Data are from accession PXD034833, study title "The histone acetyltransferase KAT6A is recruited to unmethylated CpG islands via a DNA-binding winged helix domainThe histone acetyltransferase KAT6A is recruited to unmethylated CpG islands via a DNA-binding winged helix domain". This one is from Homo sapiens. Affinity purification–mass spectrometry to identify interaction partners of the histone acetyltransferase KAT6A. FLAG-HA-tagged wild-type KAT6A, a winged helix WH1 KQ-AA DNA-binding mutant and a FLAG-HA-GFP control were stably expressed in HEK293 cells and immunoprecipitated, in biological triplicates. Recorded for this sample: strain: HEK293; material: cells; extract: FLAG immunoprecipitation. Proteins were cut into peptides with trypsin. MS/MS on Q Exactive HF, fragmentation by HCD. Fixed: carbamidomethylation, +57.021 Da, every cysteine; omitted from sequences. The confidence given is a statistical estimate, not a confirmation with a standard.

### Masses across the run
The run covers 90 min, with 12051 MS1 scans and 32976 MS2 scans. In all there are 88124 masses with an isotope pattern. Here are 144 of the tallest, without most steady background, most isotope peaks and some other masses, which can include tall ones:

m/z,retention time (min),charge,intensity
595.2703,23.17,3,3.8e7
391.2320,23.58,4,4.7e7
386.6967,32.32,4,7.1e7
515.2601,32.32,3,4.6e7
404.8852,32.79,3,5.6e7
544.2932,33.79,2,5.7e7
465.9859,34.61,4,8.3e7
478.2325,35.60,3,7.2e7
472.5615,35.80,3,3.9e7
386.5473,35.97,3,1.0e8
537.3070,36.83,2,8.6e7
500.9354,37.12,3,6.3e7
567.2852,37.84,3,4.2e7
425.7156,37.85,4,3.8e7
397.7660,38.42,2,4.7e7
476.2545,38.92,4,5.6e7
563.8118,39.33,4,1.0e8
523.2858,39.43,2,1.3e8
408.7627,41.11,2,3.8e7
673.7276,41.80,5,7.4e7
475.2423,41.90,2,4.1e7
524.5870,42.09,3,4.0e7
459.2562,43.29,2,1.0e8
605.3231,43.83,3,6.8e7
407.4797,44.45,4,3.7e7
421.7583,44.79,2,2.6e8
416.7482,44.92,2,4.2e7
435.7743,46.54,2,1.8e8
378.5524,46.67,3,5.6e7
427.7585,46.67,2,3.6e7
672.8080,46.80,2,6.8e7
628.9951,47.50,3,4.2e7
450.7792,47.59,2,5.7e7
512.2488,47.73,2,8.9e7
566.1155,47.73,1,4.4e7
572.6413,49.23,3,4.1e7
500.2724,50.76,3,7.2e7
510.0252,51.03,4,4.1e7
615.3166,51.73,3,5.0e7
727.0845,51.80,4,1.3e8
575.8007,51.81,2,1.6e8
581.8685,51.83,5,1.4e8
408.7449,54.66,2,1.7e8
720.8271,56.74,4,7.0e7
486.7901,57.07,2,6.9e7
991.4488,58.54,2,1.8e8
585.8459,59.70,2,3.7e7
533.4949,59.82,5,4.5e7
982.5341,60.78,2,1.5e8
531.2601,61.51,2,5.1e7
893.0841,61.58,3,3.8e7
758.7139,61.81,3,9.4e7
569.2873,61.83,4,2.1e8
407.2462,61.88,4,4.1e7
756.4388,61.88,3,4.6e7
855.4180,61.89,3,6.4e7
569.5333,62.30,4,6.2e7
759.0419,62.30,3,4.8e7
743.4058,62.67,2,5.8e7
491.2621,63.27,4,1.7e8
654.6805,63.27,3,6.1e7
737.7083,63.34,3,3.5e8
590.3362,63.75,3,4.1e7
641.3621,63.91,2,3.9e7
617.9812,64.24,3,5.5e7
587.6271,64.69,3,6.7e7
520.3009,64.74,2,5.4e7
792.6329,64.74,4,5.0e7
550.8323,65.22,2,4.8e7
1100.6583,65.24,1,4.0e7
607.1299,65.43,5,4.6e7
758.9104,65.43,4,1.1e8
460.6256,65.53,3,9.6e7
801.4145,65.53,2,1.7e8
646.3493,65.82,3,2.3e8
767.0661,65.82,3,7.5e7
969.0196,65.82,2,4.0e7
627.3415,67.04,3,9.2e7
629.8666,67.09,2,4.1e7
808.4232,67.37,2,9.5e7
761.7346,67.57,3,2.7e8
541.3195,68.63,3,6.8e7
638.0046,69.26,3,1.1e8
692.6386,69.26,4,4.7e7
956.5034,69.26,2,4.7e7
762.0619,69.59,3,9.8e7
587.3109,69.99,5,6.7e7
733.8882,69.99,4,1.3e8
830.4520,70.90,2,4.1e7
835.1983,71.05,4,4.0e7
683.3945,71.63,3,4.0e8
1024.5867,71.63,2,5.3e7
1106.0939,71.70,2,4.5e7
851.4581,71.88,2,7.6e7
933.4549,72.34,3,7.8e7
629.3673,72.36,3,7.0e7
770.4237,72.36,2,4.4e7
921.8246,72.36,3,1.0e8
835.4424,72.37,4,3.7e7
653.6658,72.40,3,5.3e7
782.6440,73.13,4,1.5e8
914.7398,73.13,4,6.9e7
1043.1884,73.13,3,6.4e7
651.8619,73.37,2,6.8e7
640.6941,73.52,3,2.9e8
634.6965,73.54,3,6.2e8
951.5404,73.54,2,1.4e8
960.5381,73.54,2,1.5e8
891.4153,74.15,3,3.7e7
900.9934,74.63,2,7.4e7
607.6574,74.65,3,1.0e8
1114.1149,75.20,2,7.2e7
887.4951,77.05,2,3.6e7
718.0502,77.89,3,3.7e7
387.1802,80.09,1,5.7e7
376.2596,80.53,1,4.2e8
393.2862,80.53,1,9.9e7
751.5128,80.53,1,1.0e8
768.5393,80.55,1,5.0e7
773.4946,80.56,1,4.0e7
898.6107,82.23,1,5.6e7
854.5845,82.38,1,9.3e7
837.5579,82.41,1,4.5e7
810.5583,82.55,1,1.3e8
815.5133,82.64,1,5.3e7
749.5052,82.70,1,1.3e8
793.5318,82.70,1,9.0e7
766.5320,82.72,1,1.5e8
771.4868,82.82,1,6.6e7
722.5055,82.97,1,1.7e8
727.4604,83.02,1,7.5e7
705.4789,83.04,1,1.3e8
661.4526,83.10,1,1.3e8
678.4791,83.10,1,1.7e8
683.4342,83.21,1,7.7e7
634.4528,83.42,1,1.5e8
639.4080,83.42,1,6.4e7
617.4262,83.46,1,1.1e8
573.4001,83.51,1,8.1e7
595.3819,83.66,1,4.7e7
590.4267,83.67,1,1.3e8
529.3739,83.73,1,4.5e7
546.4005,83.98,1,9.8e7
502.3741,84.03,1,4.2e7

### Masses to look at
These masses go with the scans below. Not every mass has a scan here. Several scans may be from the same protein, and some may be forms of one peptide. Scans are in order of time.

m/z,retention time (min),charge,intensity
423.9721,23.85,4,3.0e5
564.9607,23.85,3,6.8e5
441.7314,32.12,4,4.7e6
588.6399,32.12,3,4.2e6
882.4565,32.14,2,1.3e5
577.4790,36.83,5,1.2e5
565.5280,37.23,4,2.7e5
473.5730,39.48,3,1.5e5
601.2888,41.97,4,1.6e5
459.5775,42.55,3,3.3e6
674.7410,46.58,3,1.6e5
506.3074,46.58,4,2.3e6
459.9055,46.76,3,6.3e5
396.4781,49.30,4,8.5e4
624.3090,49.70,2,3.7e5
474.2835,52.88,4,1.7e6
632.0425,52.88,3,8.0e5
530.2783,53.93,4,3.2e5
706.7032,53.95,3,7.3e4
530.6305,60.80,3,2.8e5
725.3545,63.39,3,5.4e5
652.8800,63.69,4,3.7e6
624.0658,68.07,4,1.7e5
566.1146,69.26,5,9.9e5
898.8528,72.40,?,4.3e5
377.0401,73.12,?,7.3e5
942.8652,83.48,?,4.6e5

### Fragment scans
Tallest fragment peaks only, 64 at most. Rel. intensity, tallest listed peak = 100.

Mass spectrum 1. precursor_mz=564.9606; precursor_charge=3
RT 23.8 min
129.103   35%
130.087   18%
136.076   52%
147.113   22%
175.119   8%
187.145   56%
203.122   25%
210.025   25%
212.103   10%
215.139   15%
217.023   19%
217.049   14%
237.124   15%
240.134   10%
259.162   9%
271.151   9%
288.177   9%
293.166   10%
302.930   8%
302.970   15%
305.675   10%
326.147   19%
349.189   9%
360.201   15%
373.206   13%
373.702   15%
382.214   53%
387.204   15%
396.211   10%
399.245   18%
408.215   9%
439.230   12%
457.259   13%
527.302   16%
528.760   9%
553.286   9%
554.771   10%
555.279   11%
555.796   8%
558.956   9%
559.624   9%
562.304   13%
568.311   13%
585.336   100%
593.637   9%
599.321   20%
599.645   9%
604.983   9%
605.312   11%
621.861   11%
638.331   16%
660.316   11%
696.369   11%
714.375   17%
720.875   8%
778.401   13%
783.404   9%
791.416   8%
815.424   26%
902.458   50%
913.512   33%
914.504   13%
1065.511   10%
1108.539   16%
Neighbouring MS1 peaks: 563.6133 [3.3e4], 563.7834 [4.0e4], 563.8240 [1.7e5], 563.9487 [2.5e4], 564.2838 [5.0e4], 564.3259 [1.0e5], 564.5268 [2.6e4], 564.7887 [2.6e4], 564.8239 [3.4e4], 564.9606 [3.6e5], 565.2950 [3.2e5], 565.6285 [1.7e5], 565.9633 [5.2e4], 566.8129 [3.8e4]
Potential peptides:
1) RNKQTYSTEPNNLK	confident, 99%
From: Large ribosomal subunit protein eL28 (RPL28, P46779)
Marked peaks: y5 (585.336), b3-NH3 (382.214), imm Y (136.076), y8 (902.458), y1-H2O (129.103), y7 (815.424), y1 (147.113), int PNN (326.147), b3 (399.245), y1-NH3 (130.087), y6 (714.375), b4 (527.302), b9 (1108.539), b6-H2O^2 (387.204), y5-NH3 (568.311), int PNNL (439.230), b11^2 (660.316), y6-H2O (696.369), y9 (1065.511), b6^2 (396.211), b9^2 (554.771), b5-H2O^2 (305.675), int PN (212.103), y5^2 (293.166), prec-H2O^3 (558.956), y7^2 (408.215), b2 (271.151), b6 (791.416)

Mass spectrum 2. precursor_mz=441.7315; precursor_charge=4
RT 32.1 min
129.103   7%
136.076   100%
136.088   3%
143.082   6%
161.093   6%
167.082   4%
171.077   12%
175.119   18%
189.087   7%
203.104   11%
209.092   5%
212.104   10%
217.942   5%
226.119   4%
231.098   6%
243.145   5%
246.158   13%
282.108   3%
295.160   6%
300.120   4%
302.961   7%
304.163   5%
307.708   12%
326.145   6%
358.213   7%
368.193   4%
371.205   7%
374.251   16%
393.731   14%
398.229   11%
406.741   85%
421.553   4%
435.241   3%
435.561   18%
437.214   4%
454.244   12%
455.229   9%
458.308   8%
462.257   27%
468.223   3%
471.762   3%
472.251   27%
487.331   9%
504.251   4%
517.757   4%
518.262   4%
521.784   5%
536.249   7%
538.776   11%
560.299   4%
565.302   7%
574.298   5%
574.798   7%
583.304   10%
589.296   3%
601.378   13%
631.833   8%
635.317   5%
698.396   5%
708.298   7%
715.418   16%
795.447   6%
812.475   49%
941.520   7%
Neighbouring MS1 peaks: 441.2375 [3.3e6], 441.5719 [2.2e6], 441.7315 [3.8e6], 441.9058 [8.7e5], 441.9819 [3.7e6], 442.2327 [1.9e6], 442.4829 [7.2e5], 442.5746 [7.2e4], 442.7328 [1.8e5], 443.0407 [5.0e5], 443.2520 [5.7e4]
Potential peptides:
1) NKQTYSTEPNNLKAR	confident, 99%
From: Large ribosomal subunit protein eL28 (RPL28, P46779)
Marked peaks: imm Y (136.076), y7^2 (406.741), y7 (812.475), b4 (472.251), y8-H2O^2 (462.257), y1 (175.119), y6 (715.418), y3 (374.251), y5 (601.378), y2 (246.158), int ST-H2O (171.077), b4-H2O (454.244), y7-NH3^2 (398.229), int TE-CO (203.104), int PN (212.104), b4-NH3 (455.229), y4 (487.331), y10^2 (565.302), y6^2 (358.213), int ST (189.087), y8 (941.520), b3 (371.205), int ST-CO (161.093), y7-NH3 (795.447), int TE (231.098), int PNN (326.145), y9^2 (521.784), b2 (243.145), b5 (635.317), y6-NH3 (698.396), b2-NH3 (226.119)

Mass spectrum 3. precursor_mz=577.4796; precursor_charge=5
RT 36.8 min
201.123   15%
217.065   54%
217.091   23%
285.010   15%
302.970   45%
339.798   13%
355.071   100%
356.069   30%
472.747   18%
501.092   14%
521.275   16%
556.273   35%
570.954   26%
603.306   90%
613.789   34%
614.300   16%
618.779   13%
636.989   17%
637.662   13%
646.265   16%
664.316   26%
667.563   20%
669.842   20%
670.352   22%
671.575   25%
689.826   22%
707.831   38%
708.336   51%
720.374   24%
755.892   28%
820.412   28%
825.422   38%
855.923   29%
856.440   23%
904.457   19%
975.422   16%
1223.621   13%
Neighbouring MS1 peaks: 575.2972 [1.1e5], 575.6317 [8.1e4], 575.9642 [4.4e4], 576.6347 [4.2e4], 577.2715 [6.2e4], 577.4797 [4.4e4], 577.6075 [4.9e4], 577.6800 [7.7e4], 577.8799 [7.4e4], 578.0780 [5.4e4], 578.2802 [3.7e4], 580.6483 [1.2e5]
Potential peptides:
1) SLCREEAETPAEATGKPQRDEAGPQR	fairly confident, 90%
From: Protein KRI1 homolog (KRI1, Q8N9T8)
Marked peaks: y17^3 (603.306), y16^2 (855.923), y14^2 (755.892), y15^2 (820.412), y16^3 (570.954), y13^2 (720.374), y12^2 (669.842), y17^2 (904.457), y18^3 (636.989), b8 (975.422), b2 (201.123)

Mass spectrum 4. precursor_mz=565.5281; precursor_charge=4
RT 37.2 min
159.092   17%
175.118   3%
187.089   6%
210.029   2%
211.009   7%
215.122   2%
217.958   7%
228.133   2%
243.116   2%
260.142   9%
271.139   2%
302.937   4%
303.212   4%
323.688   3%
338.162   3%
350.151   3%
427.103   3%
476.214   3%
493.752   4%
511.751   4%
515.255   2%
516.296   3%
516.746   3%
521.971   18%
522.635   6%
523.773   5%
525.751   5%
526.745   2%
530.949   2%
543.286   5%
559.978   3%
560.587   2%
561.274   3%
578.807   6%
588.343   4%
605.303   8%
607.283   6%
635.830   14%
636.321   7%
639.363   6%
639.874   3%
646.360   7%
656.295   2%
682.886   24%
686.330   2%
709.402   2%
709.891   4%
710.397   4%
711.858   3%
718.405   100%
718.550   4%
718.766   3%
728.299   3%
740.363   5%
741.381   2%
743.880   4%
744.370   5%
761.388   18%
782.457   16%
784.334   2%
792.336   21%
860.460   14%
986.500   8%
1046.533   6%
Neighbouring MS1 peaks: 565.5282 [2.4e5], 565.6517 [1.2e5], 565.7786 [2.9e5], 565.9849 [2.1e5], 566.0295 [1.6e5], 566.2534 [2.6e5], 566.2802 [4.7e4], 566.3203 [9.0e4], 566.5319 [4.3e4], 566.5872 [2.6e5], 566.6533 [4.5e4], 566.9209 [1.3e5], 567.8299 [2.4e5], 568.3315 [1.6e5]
Potential peptides:
1) HKEPGSGSGGGVYWVDSQQKR	confident, 99%
From: Exosome complex component RRP40 (EXOSC3, Q9NQT5)
Marked peaks: y6 (761.388), imm W (159.092), y7 (860.460), y9^2 (605.303), b6 (636.321), y5 (646.360), y8 (1046.533), b13^2 (607.283), y8^2 (523.773), y13^2 (740.363), b12^2 (525.751), y6-NH3 (744.370), y2 (303.212), y1 (175.118), b12-H2O^2 (516.746), prec-NH3^4 (561.274), b7-H2O^2 (338.162), y5^2 (323.688), b11^2 (476.214), y12^2 (711.858), y8-NH3^2 (515.255), int GGGV (271.139)

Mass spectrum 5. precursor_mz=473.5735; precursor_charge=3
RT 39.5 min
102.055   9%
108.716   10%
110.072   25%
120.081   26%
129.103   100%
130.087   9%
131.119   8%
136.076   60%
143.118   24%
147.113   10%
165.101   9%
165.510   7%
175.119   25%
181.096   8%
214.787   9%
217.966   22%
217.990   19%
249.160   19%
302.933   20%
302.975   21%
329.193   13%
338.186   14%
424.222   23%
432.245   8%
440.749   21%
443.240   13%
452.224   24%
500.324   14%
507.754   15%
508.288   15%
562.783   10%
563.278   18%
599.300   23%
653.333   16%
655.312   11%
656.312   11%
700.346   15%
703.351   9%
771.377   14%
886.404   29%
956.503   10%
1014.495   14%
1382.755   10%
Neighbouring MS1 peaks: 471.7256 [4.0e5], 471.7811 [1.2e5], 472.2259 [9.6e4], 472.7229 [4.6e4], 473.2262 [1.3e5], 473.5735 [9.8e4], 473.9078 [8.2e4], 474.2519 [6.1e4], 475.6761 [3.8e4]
Potential peptides:
1) IYQKDATFYNR	confident, 99%
From: Protein KRI1 homolog (KRI1, Q8N9T8)
Marked peaks: imm Y (136.076), y7 (886.404), imm F (120.081), y1 (175.119), y3 (452.224), a2 (249.160), y5 (700.346), y8^2 (507.754), y8 (1014.495), y6 (771.377)

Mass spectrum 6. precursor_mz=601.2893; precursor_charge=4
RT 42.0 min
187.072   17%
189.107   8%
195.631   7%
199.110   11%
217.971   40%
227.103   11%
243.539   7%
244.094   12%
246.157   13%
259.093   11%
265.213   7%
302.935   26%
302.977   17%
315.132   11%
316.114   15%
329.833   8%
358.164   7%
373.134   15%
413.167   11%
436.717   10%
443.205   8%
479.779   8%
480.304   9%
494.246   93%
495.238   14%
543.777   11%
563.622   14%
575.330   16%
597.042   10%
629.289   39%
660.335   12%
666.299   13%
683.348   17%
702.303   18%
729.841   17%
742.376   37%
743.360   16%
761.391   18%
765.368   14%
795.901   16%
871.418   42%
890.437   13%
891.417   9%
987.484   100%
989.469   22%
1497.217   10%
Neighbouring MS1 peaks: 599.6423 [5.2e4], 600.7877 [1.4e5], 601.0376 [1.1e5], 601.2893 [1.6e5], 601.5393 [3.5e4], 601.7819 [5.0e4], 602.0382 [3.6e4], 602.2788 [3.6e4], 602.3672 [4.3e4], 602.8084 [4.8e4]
Potential peptides: none found

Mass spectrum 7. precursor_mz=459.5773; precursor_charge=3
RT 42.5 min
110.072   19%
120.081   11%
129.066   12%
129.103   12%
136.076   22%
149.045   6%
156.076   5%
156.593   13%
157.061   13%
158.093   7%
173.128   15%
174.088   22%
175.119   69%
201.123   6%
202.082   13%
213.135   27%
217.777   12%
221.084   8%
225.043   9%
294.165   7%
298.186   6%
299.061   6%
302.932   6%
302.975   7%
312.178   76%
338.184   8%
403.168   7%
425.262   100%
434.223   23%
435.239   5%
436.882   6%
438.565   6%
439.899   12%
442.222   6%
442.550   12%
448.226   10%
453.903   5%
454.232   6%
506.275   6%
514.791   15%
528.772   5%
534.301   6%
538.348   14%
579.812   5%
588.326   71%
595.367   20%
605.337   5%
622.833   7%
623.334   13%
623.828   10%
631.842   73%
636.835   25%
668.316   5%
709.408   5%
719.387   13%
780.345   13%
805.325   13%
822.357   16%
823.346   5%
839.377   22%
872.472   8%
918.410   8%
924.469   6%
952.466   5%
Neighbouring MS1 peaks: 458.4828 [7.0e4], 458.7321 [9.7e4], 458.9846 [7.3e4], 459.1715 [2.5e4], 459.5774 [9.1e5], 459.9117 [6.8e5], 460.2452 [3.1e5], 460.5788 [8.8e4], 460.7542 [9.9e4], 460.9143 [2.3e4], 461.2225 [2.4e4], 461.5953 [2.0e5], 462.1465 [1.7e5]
Potential peptides:
1) NSFRYNGLIHR	confident, 99%
From: Large ribosomal subunit protein eL28 (RPL28, P46779)
Marked peaks: y3 (425.262), y2 (312.178), y10^2 (631.842), y9^2 (588.326), y1 (175.119), y3^2 (213.135), a2 (174.088), b7 (839.377), imm Y (136.076), y5 (595.367), imm H (110.072), b7-NH3 (822.357), y8^2 (514.791), y4 (538.348), y10-NH3^2 (623.334), b2 (202.082), y2^2 (156.593), imm F (120.081), y7 (872.472), y10-H2O^2 (622.833), y1-NH3 (158.093), y2-H2O (294.165), y5^2 (298.186), y8-NH3^2 (506.275), a8 (924.469), b8 (952.466), prec-NH3^3 (453.903), y9-NH3^2 (579.812), b5 (668.316), y6 (709.408)

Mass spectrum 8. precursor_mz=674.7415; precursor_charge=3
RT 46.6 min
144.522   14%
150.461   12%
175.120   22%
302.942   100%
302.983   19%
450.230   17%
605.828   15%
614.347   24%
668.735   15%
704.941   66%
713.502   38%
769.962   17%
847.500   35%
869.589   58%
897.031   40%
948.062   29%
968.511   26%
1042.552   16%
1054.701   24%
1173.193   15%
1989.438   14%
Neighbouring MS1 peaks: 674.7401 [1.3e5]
Potential peptides:
1) KTVGVEPAADGKGVVVVIKR	fairly confident, 90%
From: Large ribosomal subunit protein eL28 (RPL28, P46779)
Marked peaks: y14^2 (704.941), y8 (869.589), y18^2 (897.031), y6 (713.502), y17^2 (847.500), b10 (968.511), y10 (1054.701), b6 (614.347), y1 (175.120), b13^2 (605.828), prec-H2O^3 (668.735)

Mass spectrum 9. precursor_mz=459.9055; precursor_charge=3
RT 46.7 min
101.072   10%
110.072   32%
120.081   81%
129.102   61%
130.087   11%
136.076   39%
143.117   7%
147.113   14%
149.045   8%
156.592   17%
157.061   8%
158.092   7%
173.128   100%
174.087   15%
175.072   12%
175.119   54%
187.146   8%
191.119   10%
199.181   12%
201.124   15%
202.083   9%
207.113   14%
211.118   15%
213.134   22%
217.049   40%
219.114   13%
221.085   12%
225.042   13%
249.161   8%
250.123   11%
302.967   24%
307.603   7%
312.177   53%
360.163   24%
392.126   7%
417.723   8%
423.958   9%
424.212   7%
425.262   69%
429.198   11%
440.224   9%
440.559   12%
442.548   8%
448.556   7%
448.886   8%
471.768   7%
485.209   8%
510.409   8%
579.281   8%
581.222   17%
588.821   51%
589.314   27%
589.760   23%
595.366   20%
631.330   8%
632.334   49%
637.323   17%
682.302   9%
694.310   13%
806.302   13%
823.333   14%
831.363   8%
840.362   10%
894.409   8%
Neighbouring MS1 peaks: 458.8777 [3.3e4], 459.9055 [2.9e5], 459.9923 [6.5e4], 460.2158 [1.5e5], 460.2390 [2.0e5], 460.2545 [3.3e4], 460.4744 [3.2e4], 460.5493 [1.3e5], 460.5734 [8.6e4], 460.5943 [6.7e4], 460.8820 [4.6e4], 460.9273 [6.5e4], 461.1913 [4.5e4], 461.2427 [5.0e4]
Against scan 7, the neutral mass is about 0.98 Da heavier. Recurring here: that scan's b2, y1, y2, y2^2, y3, y3^2 and y5. Moved by the same mass, divided by the ion's charge: scan 7's b7 to 840.362, y9^2 to 588.821, y10^2 to 632.334.
Potential peptides:
1) NSFRYN[+0.9840]GLIHR	fairly confident, 90%
From: Large ribosomal subunit protein eL28 (RPL28, P46779)
Marked peaks: imm F (120.081), y3 (425.262), y1 (175.119), y2 (312.177), y9^2 (588.821), y10^2 (632.334), imm Y (136.076), imm H (110.072), y3^2 (213.134), y5 (595.366), y2^2 (156.592), a2 (174.087), b7-NH3 (823.333), b7 (840.362), b2 (202.083), y1-NH3 (158.092)

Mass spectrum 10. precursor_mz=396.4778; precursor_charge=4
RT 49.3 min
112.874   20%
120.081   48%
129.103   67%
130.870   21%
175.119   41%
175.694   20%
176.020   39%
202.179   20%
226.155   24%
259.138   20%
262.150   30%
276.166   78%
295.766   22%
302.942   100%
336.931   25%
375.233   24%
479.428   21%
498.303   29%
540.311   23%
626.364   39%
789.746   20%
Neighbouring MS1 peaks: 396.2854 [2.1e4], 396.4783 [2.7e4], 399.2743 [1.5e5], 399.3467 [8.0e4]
Potential peptides:
1) LRLDQPKLDEVTR	confident, 99%
From: RNA-binding protein 15 (RBM15, Q96T37) (or a close relative)
Marked peaks: y2 (276.166), y1 (175.119), b5 (626.364), b4 (498.303), y3 (375.233), b9^2 (540.311), y2-NH3 (259.138)

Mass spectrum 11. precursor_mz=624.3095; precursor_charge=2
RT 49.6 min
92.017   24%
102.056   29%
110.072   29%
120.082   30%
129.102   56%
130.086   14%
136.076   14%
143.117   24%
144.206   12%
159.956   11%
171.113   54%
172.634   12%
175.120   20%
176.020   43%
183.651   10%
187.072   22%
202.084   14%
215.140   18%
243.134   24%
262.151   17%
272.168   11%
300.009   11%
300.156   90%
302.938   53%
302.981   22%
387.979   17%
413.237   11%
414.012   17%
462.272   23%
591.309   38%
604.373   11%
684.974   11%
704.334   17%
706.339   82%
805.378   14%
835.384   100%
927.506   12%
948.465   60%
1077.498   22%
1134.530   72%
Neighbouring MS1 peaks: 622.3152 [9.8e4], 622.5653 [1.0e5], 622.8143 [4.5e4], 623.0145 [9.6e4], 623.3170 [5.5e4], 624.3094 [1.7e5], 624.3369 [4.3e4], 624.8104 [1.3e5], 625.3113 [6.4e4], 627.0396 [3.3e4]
Potential peptides:
1) IGELEDESLSR	confident, 99%
From: Centrosomal protein of 70 kDa (CEP70, Q8NHQ1)
Marked peaks: y7 (835.384), b3 (300.156), y6 (706.339), y10 (1134.530), y8 (948.465), b2 (171.113), y5 (591.309), imm E (102.056), a2 (143.117), int EL (243.134), y4 (462.272), y9 (1077.498), int GE (187.072), y1 (175.120), int EL-CO (215.140), y2 (262.151), b4 (413.237)

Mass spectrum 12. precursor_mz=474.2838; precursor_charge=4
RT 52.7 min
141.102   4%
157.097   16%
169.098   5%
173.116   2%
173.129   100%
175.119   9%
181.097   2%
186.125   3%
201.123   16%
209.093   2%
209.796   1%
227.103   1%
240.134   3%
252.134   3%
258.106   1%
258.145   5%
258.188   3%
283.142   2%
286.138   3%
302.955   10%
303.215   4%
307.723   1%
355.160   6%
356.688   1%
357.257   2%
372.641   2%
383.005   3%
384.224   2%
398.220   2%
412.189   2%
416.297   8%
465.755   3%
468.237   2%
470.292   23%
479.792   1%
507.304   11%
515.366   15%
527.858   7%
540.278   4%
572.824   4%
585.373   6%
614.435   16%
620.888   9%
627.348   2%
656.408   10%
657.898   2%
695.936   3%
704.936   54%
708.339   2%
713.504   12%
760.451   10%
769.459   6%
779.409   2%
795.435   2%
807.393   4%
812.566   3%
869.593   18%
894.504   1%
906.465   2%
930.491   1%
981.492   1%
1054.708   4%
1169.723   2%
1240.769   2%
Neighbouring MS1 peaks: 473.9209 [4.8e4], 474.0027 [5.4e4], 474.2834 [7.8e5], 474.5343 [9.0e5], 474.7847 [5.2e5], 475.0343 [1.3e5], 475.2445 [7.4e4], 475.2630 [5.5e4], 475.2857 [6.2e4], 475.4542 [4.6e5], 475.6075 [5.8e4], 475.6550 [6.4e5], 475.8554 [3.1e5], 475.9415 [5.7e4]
Relative to scan 8, the neutral mass is about 128.10 Da lighter. The peaks in common include that scan's y1, y6, y8, y10 and y14^2.
Potential peptides:
1) TVGVEPAADGKGVVVVIKR	confident, 99%
From: Large ribosomal subunit protein eL28 (RPL28, P46779)
Marked peaks: a2 (173.129), y14^2 (704.936), y14^3 (470.292), y8 (869.593), y5 (614.435), b2 (201.123), int VG (157.097), y4 (515.366), y6 (713.504), y15-H2O^2 (760.451), y13^2 (656.408), y1 (175.119), y12^2 (620.888), y3 (416.297), y10^2 (527.858), int PAAD (355.160), y15^2 (769.459), y11^2 (585.373), b3 (258.145), int PA (169.098), y10 (1054.708), int PAADGK (540.278), int PA-CO (141.102), y2 (303.215), y4^2 (258.188), b3-H2O (240.134), y14-H2O^2 (695.936), int GVE (286.138), int GK (186.125), y7 (812.566), y11 (1169.723), y12 (1240.769), y6^2 (357.257), int EP-H2O (209.093), y5^2 (307.723), int EP (227.103), int AAD (258.106)

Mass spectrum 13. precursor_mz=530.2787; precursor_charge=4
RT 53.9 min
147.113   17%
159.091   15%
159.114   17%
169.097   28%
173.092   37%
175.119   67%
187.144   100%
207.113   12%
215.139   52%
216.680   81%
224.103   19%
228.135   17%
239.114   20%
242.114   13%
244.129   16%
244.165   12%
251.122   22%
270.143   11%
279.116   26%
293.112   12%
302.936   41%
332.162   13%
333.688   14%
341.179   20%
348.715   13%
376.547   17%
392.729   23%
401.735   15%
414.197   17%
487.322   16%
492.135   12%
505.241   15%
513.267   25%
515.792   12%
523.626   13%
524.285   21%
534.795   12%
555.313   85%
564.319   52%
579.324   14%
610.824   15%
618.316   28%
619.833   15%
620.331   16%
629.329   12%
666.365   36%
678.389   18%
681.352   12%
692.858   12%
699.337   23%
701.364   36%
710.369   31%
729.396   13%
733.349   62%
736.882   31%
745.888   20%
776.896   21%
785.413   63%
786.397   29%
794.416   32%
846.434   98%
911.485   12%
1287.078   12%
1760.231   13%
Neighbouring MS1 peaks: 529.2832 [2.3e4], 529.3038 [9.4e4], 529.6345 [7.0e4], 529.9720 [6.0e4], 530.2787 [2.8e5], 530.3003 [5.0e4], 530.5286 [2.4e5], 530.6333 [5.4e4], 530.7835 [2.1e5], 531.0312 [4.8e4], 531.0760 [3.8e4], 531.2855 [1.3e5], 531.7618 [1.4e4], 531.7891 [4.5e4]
Potential peptides:
1) TAATSVPAYEPLDSLDRRR	confident, 99%
From: RNA-binding protein 15 (RBM15, Q96T37)
Marked peaks: y9-H2O^2 (555.313), y1 (175.119), y13-H2O^2 (785.413), y9^2 (564.319), b2 (173.092), y11-H2O^2 (701.364), y13^2 (794.416), y12-H2O^2 (736.882), y11^2 (710.369), b6-H2O (513.267), y6-H2O^2 (392.729), y12^2 (745.888), b5-H2O (414.197), y9^3 (376.547), b3 (244.129), y3 (487.322), y10-NH3^2 (620.331), y6^2 (401.735), y10-H2O^2 (619.833), int PAY (332.162), b8-H2O (681.352), y8^2 (515.792), y3^2 (244.165)

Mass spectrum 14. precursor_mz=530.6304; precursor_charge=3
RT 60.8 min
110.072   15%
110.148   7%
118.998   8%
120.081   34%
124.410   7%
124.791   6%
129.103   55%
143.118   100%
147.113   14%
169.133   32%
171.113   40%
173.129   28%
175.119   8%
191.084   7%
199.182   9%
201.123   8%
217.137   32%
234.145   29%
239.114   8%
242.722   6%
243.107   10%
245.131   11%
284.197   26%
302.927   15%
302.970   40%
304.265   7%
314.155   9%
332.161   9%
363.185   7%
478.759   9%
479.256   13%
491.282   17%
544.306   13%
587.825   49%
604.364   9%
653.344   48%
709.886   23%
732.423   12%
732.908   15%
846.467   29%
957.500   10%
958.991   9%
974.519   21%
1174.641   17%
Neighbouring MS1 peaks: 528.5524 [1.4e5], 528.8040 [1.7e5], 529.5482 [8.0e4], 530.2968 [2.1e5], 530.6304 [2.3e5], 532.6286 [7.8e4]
Potential peptides:
1) GLLMSLQNQLKESK via the M+1 peak	confident, 99%
From: Centrosomal protein of 70 kDa (CEP70, Q8NHQ1)
Marked peaks: a2 (143.118), y1-H2O (129.103), y10^2 (587.825), y11^2 (653.344), b2 (171.113), int LM-CO (217.137), y2 (234.145), y7 (846.467), int SL-CO (173.129), b3 (284.197), y12^2 (709.886), y8 (974.519), y10 (1174.641), y4 (491.282), y1 (147.113), y9^2 (544.306), y8-NH3^2 (479.256), y6 (732.423), int LM (245.131), y8-NH3 (957.500), int QN (243.107), y5 (604.364), int LMS (332.161), y8-H2O^2 (478.759), int LMS-H2O (314.155), int SL (201.123), y3 (363.185)

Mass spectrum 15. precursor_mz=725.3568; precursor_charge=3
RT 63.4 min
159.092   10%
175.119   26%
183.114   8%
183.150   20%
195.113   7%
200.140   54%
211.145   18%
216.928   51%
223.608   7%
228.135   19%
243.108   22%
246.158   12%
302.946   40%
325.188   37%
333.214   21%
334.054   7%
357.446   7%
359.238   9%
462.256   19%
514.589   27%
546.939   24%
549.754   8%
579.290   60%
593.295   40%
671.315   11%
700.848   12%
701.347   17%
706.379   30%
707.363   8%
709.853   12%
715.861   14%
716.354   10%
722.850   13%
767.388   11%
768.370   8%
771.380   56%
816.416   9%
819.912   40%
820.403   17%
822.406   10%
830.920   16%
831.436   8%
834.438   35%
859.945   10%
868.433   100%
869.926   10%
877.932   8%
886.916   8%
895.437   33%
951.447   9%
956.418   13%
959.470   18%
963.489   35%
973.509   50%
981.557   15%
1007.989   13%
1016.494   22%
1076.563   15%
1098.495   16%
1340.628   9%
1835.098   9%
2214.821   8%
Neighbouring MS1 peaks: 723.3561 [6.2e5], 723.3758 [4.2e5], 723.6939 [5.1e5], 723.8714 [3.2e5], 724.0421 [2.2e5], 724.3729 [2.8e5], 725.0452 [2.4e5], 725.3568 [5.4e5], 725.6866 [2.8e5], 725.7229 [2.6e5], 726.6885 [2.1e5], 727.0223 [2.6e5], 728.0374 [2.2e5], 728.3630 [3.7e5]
Potential peptides:
1) AANQEQRANDLEQIMESVK	confident, 99%
From: Centrosomal protein of 70 kDa (CEP70, Q8NHQ1)
Marked peaks: y5 (593.295), y8 (963.489), y7 (834.438), y15^2 (895.437), y6 (706.379), y17^2 (1016.494), y3 (333.214), y4 (462.256), y16^2 (959.470), b10 (1098.495), y14^2 (830.920), y9 (1076.563), y17-NH3^2 (1007.989), b17-NH3^2 (956.418), y14-NH3^2 (822.406), y7-H2O (816.416), b12 (1340.628), b10^2 (549.754), y15-NH3^2 (886.916)

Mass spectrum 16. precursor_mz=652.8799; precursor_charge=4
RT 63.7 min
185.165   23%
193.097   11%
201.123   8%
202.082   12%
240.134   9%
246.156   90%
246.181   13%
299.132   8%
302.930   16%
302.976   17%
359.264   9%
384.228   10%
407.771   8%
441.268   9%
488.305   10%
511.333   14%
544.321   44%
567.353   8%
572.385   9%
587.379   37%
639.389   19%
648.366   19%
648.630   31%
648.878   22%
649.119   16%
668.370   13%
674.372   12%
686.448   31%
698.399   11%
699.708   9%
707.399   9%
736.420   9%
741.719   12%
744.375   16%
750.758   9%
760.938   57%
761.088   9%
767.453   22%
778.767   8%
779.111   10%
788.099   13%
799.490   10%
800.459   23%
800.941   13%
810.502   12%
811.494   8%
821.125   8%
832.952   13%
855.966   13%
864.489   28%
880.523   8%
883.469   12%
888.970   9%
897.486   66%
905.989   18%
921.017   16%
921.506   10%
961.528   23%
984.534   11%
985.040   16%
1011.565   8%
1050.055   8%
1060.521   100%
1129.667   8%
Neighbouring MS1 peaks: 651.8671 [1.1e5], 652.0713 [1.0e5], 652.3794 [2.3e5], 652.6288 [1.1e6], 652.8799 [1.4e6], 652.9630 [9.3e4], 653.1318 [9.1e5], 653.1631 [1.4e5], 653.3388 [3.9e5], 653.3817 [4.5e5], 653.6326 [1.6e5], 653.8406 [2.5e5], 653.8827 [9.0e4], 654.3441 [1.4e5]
Potential peptides: no peptide assigned

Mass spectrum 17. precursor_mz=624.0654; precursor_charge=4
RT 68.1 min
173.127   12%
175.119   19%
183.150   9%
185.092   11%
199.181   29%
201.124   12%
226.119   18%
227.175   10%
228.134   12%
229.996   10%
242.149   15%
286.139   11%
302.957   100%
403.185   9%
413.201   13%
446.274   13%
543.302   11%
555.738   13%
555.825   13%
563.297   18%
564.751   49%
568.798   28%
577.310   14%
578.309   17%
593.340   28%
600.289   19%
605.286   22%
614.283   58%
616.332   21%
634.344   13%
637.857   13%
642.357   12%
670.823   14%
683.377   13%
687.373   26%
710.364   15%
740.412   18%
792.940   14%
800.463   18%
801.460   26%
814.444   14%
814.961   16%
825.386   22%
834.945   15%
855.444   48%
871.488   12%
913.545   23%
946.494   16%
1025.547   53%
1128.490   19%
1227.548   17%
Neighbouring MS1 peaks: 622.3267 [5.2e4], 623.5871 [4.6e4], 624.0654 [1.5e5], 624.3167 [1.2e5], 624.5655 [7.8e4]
Potential peptides:
1) RKYDFDSSEVLQGLDFFGNKK	confident, 99%
From: Probable ATP-dependent RNA helicase DDX52 (DDX52, Q9Y2R4)
Marked peaks: b10^2 (614.283), y9 (1025.547), b9^2 (564.751), y7 (855.444), y5 (593.340), y10-NH3^2 (568.798), b10-H2O^2 (605.286), b6 (825.386), b9 (1128.490), b4 (563.297), y6 (740.412), b10 (1227.548), int LQ (242.149), y15^2 (834.945), b5 (710.364), y10^2 (577.310), b11^2 (670.823), b9-H2O^2 (555.738), y4 (446.274), b6^2 (413.201), y12^2 (683.377), int GLD (286.139), int SSEV (403.185)

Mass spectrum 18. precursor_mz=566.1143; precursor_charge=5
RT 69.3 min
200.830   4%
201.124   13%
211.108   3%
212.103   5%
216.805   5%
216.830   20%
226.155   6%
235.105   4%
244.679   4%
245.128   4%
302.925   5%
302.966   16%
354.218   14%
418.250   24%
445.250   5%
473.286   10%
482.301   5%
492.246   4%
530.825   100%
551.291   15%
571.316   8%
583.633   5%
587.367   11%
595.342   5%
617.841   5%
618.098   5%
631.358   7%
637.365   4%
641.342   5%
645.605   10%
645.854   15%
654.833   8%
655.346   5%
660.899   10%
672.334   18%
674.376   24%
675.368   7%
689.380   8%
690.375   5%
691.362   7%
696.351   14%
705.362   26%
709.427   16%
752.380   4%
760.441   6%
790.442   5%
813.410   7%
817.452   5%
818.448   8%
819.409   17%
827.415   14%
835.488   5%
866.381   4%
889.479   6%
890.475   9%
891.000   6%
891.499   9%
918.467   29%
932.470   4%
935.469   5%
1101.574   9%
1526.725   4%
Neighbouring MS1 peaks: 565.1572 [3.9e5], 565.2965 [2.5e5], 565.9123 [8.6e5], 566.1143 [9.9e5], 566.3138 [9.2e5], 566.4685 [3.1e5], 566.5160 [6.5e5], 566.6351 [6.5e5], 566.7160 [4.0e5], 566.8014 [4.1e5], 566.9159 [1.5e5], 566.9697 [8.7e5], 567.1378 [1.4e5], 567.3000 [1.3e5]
Potential peptides:
1) LRAESDFVKFDTPFLPKPLFFRR	confident, 99%
From: Ribosomal RNA processing protein 1 homolog B (RRP1B, Q14684)
Marked peaks: y8^2 (530.825), b8 (918.467), b12^2 (705.362), y6^2 (418.250), b6 (672.334), b7 (819.409), y11^2 (709.427), b14^2 (827.415), b12-H2O^2 (696.351), y8^3 (354.218), y9^2 (587.367), y11^3 (473.286), y10^2 (660.899), a8 (890.475), y14^2 13C (891.499), b11^2 (654.833), int PK (226.155), y14^2 (891.000), y13^2 (817.452), y7^2 (482.301), y6 (835.488), int KFDT (492.246), int PF (245.128)

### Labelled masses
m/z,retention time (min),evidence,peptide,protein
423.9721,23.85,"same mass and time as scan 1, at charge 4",RNKQTYSTEPNNLK,RPL28
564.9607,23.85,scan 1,RNKQTYSTEPNNLK,RPL28
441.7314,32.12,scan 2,NKQTYSTEPNNLKAR,RPL28
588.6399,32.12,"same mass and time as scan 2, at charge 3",NKQTYSTEPNNLKAR,RPL28
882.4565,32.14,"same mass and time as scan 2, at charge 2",NKQTYSTEPNNLKAR,RPL28
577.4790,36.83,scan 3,SLCREEAETPAEATGKPQRDEAGPQR,KRI1
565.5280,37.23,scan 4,HKEPGSGSGGGVYWVDSQQKR,EXOSC3
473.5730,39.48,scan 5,IYQKDATFYNR,KRI1
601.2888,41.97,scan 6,not assigned,-
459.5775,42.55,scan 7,NSFRYNGLIHR,RPL28
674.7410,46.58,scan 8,KTVGVEPAADGKGVVVVIKR,RPL28
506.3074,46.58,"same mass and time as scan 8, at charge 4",KTVGVEPAADGKGVVVVIKR,RPL28
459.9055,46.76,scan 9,NSFRYN[+0.9840]GLIHR,RPL28
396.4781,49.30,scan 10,LRLDQPKLDEVTR,RBM15 (or a close relative)
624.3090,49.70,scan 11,IGELEDESLSR,CEP70
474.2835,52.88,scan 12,TVGVEPAADGKGVVVVIKR,RPL28
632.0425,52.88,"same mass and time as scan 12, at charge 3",TVGVEPAADGKGVVVVIKR,RPL28
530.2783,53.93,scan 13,TAATSVPAYEPLDSLDRRR,RBM15
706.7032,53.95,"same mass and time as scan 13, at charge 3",TAATSVPAYEPLDSLDRRR,RBM15
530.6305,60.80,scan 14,GLLMSLQNQLKESK via the M+1 peak,CEP70
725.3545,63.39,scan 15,AANQEQRANDLEQIMESVK,CEP70
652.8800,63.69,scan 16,not assigned,-
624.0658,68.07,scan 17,RKYDFDSSEVLQGLDFFGNKK,DDX52
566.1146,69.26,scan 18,LRAESDFVKFDTPFLPKPLFFRR,RRP1B
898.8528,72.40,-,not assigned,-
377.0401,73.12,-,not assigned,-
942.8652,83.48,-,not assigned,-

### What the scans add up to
- Scans 1, 2, 7, 8, 9 and 12: 5 peptides of Large ribosomal subunit protein eL28 (RPL28, P46779). These scans cover residues 20-66 of its 137 residues.
- Scans 3 and 5: 2 peptides of Protein KRI1 homolog (KRI1, Q8N9T8). These scans cover residues 80-90 and 589-614 of its 703 residues.
- Scans 10 and 13: 2 peptides of RNA-binding protein 15 (RBM15, Q96T37). These scans cover residues 600-618 and 835-847 of its 977 residues. 1 of the peptides could also come from a close relative.
- Scans 11, 14 and 15: 3 peptides of Centrosomal protein of 70 kDa (CEP70, Q8NHQ1). These scans cover residues 105-123, 126-136 and 257-270 of its 597 residues.